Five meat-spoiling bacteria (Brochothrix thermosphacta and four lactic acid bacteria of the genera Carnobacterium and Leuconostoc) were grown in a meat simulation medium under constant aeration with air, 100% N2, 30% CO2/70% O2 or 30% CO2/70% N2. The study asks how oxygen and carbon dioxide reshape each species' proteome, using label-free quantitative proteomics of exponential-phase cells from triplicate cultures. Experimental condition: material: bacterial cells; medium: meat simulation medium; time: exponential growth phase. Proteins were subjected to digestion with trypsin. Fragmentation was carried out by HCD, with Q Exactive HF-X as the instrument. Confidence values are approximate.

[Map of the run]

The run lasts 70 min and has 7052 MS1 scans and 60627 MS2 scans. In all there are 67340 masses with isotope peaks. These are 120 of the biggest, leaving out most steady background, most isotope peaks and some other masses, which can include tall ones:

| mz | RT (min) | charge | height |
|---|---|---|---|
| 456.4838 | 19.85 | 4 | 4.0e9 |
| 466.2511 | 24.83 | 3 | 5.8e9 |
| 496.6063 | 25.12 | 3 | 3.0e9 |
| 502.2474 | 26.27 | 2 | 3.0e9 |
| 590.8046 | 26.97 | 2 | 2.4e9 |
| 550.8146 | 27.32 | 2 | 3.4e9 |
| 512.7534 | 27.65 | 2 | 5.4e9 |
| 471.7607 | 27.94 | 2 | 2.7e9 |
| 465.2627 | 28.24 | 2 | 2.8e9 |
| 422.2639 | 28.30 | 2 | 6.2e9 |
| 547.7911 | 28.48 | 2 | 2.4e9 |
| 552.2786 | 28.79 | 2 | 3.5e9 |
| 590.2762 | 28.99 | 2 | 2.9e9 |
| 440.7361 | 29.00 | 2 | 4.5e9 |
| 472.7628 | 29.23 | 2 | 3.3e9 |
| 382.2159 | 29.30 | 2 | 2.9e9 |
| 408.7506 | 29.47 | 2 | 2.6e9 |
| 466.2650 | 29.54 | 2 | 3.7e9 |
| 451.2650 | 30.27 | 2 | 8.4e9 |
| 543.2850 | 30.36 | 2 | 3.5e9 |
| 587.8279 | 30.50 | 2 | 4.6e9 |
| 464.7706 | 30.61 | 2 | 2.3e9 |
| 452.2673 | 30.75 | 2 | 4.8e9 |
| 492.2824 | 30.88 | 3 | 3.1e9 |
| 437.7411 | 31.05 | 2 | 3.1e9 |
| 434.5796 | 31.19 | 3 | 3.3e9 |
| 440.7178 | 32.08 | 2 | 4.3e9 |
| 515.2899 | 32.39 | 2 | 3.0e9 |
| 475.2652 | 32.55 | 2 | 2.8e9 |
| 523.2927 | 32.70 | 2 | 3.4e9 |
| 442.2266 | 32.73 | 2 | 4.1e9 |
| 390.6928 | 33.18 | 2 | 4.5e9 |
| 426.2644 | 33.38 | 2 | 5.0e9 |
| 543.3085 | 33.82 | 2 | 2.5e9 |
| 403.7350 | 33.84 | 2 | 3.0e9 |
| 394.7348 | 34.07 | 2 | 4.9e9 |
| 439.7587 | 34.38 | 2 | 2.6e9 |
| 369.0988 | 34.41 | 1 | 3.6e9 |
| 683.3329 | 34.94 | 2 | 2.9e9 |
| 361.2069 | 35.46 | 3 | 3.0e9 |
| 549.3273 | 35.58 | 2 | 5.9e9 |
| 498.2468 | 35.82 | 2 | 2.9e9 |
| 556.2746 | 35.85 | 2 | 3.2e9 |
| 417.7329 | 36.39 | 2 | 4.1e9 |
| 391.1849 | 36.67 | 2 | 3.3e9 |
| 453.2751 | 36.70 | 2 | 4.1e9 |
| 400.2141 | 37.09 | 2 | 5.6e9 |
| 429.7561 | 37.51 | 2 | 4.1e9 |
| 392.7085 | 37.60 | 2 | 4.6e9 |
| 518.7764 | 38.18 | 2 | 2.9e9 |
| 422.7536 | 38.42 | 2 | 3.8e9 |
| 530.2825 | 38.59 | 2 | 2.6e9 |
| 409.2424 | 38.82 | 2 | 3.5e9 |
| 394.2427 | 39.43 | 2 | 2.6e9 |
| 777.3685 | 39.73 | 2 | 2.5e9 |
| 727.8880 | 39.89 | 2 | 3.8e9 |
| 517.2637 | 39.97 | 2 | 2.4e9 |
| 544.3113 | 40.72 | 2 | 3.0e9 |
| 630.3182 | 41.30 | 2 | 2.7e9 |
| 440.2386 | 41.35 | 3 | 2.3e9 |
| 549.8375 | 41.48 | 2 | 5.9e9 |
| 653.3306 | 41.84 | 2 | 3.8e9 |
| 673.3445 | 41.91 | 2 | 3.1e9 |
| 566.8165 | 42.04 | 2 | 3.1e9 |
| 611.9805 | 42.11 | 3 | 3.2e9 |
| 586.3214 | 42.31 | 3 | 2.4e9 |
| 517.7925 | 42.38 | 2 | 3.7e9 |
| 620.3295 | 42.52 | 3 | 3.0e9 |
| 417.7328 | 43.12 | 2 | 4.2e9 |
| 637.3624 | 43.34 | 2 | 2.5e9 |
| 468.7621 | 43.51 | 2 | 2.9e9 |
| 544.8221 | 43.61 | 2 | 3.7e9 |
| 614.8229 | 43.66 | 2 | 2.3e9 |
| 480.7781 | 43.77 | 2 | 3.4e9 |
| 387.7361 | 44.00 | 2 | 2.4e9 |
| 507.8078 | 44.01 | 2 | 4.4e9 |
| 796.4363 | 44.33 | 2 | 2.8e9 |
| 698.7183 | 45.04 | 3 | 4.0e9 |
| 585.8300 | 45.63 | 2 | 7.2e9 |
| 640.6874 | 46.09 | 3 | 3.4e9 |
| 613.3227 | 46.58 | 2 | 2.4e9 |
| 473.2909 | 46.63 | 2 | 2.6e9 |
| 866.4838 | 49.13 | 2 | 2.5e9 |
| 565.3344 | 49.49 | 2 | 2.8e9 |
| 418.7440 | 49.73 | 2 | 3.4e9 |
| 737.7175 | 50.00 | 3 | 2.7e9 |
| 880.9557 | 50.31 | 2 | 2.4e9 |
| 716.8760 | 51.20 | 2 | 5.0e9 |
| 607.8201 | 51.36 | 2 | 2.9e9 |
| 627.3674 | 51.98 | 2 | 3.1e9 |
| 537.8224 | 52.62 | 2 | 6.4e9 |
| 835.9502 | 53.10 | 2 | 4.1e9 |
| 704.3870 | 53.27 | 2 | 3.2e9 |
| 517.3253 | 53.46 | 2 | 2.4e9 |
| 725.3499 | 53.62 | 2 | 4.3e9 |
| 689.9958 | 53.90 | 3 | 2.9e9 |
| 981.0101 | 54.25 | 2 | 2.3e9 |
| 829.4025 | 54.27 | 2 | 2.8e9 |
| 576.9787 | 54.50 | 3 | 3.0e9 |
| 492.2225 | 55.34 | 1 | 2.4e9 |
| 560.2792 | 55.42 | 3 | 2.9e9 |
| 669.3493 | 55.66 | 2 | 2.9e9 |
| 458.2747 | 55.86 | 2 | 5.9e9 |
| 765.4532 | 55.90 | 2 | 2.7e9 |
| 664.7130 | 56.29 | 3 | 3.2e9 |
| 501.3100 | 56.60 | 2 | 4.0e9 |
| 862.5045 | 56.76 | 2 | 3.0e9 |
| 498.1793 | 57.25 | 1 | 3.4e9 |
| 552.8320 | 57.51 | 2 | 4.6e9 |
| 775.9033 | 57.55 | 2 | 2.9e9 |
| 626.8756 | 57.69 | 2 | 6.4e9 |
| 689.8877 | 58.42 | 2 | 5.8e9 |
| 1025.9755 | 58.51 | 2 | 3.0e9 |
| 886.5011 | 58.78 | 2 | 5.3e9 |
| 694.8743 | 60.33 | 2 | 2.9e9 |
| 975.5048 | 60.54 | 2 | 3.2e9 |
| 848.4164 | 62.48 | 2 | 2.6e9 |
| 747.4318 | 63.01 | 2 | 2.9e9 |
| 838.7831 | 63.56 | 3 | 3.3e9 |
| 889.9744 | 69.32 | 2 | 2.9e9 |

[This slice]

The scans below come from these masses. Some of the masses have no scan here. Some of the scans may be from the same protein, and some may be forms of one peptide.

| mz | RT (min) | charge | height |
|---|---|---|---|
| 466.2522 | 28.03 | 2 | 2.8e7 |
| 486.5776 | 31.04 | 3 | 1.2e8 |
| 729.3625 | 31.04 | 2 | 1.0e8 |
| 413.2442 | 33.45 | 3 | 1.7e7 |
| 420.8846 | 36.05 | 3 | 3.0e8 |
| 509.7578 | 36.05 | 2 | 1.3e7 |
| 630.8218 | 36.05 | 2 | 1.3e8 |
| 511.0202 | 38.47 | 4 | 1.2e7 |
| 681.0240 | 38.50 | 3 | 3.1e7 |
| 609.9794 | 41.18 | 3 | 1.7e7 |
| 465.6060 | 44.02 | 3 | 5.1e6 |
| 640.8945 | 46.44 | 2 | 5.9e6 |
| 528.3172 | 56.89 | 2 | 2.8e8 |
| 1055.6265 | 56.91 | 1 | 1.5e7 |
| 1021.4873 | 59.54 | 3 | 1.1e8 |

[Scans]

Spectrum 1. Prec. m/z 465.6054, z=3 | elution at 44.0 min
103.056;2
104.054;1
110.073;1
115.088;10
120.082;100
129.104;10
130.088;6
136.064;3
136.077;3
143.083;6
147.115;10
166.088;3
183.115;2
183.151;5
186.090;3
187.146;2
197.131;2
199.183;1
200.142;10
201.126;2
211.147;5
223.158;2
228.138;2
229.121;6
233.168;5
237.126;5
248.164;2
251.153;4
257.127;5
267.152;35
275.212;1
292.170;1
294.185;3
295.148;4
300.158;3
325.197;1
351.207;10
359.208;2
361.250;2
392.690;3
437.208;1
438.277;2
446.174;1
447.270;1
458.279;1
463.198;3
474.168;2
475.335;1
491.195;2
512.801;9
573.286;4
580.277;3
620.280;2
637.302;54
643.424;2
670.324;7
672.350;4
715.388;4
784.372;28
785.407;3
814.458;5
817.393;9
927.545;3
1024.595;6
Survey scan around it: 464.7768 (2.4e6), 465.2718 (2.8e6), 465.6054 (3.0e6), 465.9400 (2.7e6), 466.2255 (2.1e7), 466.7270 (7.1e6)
Ranking:
* AANLPLVNYYKK with an M+1 precursor, probability 0.99
Ion assignments: 115.088 -> a2 | 129.104 -> y1-H2O | 130.088 -> y1-NH3 | 136.077 -> imm Y | 143.083 -> b2 | 147.115 -> y1 | 257.127 -> b3 | 275.212 -> y2 | 438.277 -> y3 | 512.801 -> y8++ | 715.388 -> y5 | 814.458 -> y6 | 927.545 -> y7 | 1024.595 -> y8

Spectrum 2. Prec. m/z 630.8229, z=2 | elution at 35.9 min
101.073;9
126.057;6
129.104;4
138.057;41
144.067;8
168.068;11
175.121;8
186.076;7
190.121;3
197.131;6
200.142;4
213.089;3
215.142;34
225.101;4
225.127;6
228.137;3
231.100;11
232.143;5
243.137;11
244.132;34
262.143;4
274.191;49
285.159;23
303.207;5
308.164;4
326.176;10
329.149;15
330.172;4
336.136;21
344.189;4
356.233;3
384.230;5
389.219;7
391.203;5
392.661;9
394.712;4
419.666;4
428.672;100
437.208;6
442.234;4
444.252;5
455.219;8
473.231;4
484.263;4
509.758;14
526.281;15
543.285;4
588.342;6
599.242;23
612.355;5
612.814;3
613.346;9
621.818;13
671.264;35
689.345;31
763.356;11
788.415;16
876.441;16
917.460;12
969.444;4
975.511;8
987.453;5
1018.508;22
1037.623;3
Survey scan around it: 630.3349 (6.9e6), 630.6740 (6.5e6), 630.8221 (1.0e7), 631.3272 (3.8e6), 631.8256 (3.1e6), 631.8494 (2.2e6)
Ranking:
* ELTEVYHDVR, probability 0.99
Ion assignments: 175.121 -> y1 | 215.142 -> a2 | 225.127 -> b2-H2O | 243.137 -> b2 | 274.191 -> y2 | 326.176 -> b3-H2O | 330.172 -> TEV internal | 344.189 -> b3 | 389.219 -> y3 | 394.712 -> y6++ | 455.219 -> b4-H2O | 473.231 -> b4 | 509.758 -> y8++ | 526.281 -> y4 | 621.818 -> precursor-H2O++ | 689.345 -> y5 | 788.415 -> y6 | 917.460 -> y7 | 969.444 -> b8-H2O | 987.453 -> b8 | 1018.508 -> y8

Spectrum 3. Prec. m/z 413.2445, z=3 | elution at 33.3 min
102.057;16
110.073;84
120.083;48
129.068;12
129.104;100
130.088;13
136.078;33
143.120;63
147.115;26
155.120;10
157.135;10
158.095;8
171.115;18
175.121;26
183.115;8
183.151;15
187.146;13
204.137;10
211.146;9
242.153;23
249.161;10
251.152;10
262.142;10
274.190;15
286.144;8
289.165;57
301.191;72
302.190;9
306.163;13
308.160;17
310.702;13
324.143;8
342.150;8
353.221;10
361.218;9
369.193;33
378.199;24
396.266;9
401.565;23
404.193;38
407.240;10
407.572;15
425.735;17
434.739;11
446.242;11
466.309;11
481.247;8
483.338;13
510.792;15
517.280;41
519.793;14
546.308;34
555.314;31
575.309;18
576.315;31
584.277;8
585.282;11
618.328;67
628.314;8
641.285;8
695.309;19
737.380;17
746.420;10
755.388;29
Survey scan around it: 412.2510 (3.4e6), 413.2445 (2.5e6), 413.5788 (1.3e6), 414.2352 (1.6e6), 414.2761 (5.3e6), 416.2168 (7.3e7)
Ranking:
* KAGILHTIDGGR, probability 0.99
Ion assignments: 110.073 -> imm H | 120.083 -> b3-H2O++ | 129.068 -> AG internal | 143.120 -> GI-CO internal | 158.095 -> y1-NH3 | 171.115 -> GI internal | 175.121 -> y1 | 183.115 -> b2-NH3 | 242.153 -> AGI internal | 251.152 -> LH internal | 286.144 -> IDG internal | 289.165 -> y3 | 302.190 -> b6-NH3++ | 310.702 -> b6++ | 353.221 -> b4-NH3 | 369.193 -> y7-H2O++ | 378.199 -> y7++ | 404.193 -> y4 | 407.240 -> precursor-H2O+++ | 407.572 -> precursor-NH3+++ | 425.735 -> y8-H2O++ | 434.739 -> y8++ | 466.309 -> b5-NH3 | 483.338 -> b5 | 510.792 -> y10-H2O++ | 517.280 -> y5 | 519.793 -> y10++ | 546.308 -> y11-H2O++ | 555.314 -> y11++ | 618.328 -> y6 | 737.380 -> y7-H2O | 755.388 -> y7

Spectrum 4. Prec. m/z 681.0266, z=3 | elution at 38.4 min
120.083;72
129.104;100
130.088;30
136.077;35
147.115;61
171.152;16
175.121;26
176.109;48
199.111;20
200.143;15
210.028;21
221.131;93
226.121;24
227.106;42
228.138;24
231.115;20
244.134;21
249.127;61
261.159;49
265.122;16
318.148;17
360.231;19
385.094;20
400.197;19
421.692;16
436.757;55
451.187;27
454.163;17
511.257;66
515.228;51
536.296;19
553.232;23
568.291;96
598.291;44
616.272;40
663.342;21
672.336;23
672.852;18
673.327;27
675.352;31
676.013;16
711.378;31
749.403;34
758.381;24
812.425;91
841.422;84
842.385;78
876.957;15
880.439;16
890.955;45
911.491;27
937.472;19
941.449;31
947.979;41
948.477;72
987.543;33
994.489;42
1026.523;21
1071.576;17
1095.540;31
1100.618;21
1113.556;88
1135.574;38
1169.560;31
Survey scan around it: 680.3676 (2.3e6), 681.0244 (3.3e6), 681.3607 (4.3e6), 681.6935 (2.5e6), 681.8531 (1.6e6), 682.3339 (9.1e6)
Ranking:
* GRADDTPEVIDNRLEVNK, probability 0.99
Ion assignments: 129.104 -> y1-H2O | 130.088 -> y1-NH3 | 147.115 -> y1 | 244.134 -> y2-NH3 | 261.159 -> y2 | 360.231 -> y3 | 400.197 -> b4 | 421.692 -> b8++ | 436.757 -> y7++ | 515.228 -> b5 | 616.272 -> b6 | 675.352 -> precursor-NH3+++ | 812.425 -> y14-H2O++ | 841.422 -> b15++ | 842.385 -> b8 | 890.955 -> b16++ | 941.449 -> b9 | 947.979 -> b17++ | 948.477 -> b17++ 13C | 987.543 -> y8 | 1100.618 -> y9 | 1169.560 -> b11

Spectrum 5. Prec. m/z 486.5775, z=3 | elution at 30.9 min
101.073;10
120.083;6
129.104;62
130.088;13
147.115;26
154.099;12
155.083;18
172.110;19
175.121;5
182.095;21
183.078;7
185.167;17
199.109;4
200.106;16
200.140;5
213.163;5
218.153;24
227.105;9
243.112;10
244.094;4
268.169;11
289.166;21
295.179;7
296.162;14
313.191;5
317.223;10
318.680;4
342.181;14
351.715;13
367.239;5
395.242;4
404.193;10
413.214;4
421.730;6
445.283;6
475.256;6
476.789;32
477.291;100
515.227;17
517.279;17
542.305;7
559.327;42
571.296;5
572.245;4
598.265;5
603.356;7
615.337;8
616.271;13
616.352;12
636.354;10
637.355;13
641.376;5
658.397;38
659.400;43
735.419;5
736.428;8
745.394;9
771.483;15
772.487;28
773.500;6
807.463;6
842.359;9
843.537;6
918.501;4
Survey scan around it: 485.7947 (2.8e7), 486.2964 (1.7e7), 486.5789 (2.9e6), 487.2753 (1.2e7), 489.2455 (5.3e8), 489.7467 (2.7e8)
Relative to scan 4, the neutral mass is about 583.35 Da lighter. Recurring here: scan 4's b5 and b6. Moved by the same mass: that scan's y8 to 404.193 (y3 here), y9 to 517.279 (y4 here).
Ranking:
* GRADDTPEVIDNR, probability 0.90
Ion assignments: 175.121 -> y1 | 289.166 -> y2 | 404.193 -> y3 | 413.214 -> y7-NH3++ | 421.730 -> y7++ | 515.227 -> b5 | 517.279 -> y4 | 598.265 -> b6-H2O | 616.271 -> b6 | 616.352 -> y5 | 745.394 -> y6

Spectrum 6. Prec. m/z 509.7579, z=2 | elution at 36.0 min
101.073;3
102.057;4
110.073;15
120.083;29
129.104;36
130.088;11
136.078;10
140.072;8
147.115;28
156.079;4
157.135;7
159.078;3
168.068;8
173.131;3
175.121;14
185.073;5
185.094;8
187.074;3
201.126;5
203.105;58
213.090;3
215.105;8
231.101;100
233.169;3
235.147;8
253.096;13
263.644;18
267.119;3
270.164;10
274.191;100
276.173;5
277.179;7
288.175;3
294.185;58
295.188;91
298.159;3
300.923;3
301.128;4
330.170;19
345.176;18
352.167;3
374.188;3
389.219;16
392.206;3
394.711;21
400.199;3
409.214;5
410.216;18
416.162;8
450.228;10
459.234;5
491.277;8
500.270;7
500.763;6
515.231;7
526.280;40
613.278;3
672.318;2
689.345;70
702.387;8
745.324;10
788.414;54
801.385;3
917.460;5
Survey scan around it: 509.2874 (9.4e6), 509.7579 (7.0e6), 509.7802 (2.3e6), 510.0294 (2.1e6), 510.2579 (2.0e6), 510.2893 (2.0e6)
Relative to scan 2, this peptide measures about 242.13 Da lighter. The two peak together, so the shorter may have broken off the longer in the ion source. Recurring here: scan 2's y1, y2, y3, y4, y5, y6, y6++ and y7. Moved by the same mass: scan 2's b4 to 231.101 (b2 here), b8 to 745.324 (b6 here).
Ranking:
* TEVYHDVR, probability 0.99
Ion assignments: 102.057 -> imm E | 110.073 -> imm H | 136.078 -> imm Y | 175.121 -> y1 | 203.105 -> a2 | 213.090 -> b2-H2O | 215.105 -> DV internal | 231.101 -> b2 | 253.096 -> HD internal | 263.644 -> y4++ | 274.191 -> y2 | 330.170 -> b3 | 345.176 -> y5++ | 352.167 -> HDV internal | 389.219 -> y3 | 394.711 -> y6++ | 416.162 -> YHD internal | 450.228 -> y7-H2O++ | 459.234 -> y7++ | 515.231 -> VYHD internal | 526.280 -> y4 | 672.318 -> y5-NH3 | 689.345 -> y5 | 745.324 -> b6 | 788.414 -> y6 | 917.460 -> y7

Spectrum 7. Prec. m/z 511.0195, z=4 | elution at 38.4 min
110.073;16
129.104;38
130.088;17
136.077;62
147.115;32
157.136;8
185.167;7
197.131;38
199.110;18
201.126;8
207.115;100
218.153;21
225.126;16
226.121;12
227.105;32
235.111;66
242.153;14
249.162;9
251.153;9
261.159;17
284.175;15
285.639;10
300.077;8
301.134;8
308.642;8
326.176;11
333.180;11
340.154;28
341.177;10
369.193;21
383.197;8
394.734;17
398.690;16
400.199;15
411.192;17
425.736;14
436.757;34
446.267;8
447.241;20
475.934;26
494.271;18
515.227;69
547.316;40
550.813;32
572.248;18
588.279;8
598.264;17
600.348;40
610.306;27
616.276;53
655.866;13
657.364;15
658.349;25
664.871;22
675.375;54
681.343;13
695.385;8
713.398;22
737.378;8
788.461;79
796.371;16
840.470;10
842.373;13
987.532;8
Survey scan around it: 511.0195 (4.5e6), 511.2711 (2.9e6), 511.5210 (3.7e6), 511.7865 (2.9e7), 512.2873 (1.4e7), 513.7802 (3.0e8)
The same neutral mass as scan 4, in a different charge state and at about the same time. The peaks in common include scan 4's b4, b5, b6, b8, y1, y2, y7++ and y8.
Ranking:
* GRADDTPEVIDNRLEVNK, probability 0.99
Ion assignments: 129.104 -> y1-H2O | 130.088 -> y1-NH3 | 147.115 -> y1 | 261.159 -> y2 | 308.642 -> b6++ | 326.176 -> PEV internal | 400.199 -> b4 | 436.757 -> y7++ | 475.934 -> y12+++ | 494.271 -> y8++ | 515.227 -> b5 | 550.813 -> y9++ | 588.279 -> a6 | 598.264 -> b6-H2O | 600.348 -> y10++ | 616.276 -> b6 | 655.866 -> y11-H2O++ | 664.871 -> y11++ | 713.398 -> y12++ | 842.373 -> b8 | 987.532 -> y8
Likely also present: AYIQTLDAK/2 at m/z 511.79, with 218.153 -> y2 | 235.111 -> b2 | 333.180 -> y3 | 446.267 -> y4 | 547.316 -> y5 | 675.375 -> y6 | 788.461 -> y7

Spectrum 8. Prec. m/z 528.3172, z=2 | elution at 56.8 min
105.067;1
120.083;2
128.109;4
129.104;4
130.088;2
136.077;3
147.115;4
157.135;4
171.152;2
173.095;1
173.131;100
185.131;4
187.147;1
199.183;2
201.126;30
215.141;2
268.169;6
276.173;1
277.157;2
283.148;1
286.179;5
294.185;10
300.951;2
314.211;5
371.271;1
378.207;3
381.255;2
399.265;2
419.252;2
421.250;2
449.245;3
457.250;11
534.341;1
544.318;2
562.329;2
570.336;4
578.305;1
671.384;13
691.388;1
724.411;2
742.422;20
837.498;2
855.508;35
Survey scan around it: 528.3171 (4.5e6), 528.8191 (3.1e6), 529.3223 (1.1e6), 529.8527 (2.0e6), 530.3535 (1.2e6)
Ranking:
* SILATLYFK, probability 0.99
Ion assignments: 120.083 -> imm F | 129.104 -> y1-H2O | 130.088 -> y1-NH3 | 136.077 -> imm Y | 147.115 -> y1 | 157.135 -> LA-CO internal | 173.095 -> AT internal | 173.131 -> a2 | 185.131 -> LA internal | 187.147 -> TL-CO internal | 201.126 -> b2 | 215.141 -> TL internal | 268.169 -> LAT-H2O internal | 276.173 -> y2-H2O | 277.157 -> y2-NH3 | 286.179 -> LAT internal | 294.185 -> y2 | 314.211 -> b3 | 378.207 -> TLY internal | 399.265 -> ILAT internal | 419.252 -> y7-H2O++ | 449.245 -> ATLY internal | 457.250 -> y3 | 570.336 -> y4 | 671.384 -> y5 | 724.411 -> y6-H2O | 742.422 -> y6 | 837.498 -> y7-H2O | 855.508 -> y7

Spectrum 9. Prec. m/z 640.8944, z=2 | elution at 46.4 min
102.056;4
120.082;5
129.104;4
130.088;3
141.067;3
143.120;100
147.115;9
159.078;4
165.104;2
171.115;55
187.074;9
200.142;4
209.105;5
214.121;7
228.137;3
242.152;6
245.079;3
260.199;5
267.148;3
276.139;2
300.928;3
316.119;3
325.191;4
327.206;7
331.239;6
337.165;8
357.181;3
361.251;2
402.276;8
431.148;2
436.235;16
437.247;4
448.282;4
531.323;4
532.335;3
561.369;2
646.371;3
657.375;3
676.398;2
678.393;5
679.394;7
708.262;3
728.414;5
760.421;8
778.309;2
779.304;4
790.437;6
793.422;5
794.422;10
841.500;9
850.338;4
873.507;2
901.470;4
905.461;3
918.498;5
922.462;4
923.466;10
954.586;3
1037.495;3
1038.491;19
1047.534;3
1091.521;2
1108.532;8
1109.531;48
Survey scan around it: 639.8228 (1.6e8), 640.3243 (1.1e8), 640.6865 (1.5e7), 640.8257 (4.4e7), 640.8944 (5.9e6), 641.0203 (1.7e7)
Ranking: no reliable match

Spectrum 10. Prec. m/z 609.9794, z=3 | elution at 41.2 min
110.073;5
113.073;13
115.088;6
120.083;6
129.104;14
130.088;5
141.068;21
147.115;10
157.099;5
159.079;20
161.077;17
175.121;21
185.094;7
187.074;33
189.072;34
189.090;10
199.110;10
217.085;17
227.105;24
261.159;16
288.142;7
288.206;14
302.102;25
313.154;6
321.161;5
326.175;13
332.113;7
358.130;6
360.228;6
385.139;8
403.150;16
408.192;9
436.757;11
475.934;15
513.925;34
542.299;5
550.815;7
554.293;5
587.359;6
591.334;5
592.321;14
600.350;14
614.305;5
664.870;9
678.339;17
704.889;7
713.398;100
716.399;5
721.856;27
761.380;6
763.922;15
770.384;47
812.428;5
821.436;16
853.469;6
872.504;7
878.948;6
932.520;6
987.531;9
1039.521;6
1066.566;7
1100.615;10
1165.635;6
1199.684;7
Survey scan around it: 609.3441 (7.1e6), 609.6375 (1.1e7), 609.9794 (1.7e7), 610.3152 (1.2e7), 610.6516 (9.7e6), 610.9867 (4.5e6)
Compared with scan 7, this peptide measures about 213.13 Da lighter. The peaks in common include scan 7's y1, y2, y7++, y8, y9++, y10++, y11++ and y12++. Shifted by that mass: scan 7's b5 to 302.102 (b3 here), b6 to 403.150 (b4 here).
Ranking:
* ADDTPEVIDNRLEVNK, probability 0.99
Ion assignments: 129.104 -> y1-H2O | 130.088 -> y1-NH3 | 147.115 -> y1 | 159.079 -> a2 | 187.074 -> b2 | 189.090 -> DT-CO internal | 199.110 -> TP internal | 217.085 -> DT internal | 227.105 -> PE internal | 261.159 -> y2 | 302.102 -> b3 | 326.175 -> PEV internal | 332.113 -> DDT internal | 360.228 -> y3 | 385.139 -> b4-H2O | 403.150 -> b4 | 436.757 -> y7++ | 542.299 -> y9-NH3++ | 550.815 -> y9++ | 554.293 -> PEVID internal | 600.350 -> y10++ | 664.870 -> y11++ | 704.889 -> y12-NH3++ | 713.398 -> y12++ | 763.922 -> y13++ | 812.428 -> y14-H2O++ | 821.436 -> y14++ | 872.504 -> y7 | 878.948 -> y15++ | 987.531 -> y8 | 1100.615 -> y9 | 1199.684 -> y10
Likely also present: GMVPSGASTGEHEAVELR/3 at m/z 609.64, with 175.121 -> y1 | 189.072 -> b2 | 288.142 -> b3 | 288.206 -> y2 | 587.359 -> y5 | 716.399 -> y6 | 853.469 -> y7

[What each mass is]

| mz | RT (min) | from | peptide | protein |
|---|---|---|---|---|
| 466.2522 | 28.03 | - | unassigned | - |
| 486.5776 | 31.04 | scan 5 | GRADDTPEVIDNR | adk |
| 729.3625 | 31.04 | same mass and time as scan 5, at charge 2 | GRADDTPEVIDNR | adk |
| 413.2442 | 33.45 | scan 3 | KAGILHTIDGGR | adk |
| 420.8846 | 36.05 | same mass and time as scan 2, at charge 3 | ELTEVYHDVR | adk |
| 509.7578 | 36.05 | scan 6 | TEVYHDVR | adk |
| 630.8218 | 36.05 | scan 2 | ELTEVYHDVR | adk |
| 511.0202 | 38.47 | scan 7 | GRADDTPEVIDNRLEVNK | adk |
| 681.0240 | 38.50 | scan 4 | GRADDTPEVIDNRLEVNK | adk |
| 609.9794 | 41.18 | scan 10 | ADDTPEVIDNRLEVNK | adk |
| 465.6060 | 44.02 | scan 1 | AANLPLVNYYKK with an M+1 precursor | adk |
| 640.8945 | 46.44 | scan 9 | unassigned | - |
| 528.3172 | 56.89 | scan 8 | SILATLYFK | adk |
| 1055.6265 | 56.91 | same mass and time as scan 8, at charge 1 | SILATLYFK | adk |
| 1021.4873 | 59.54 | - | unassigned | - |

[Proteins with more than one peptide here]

- Scans 1, 2, 3, 4, 5, 6, 7, 8 and 10: 8 peptides of Adenylate kinase (adk, A0AB35G074). These scans cover residues 109-117 and 131-181 of its 187 residues.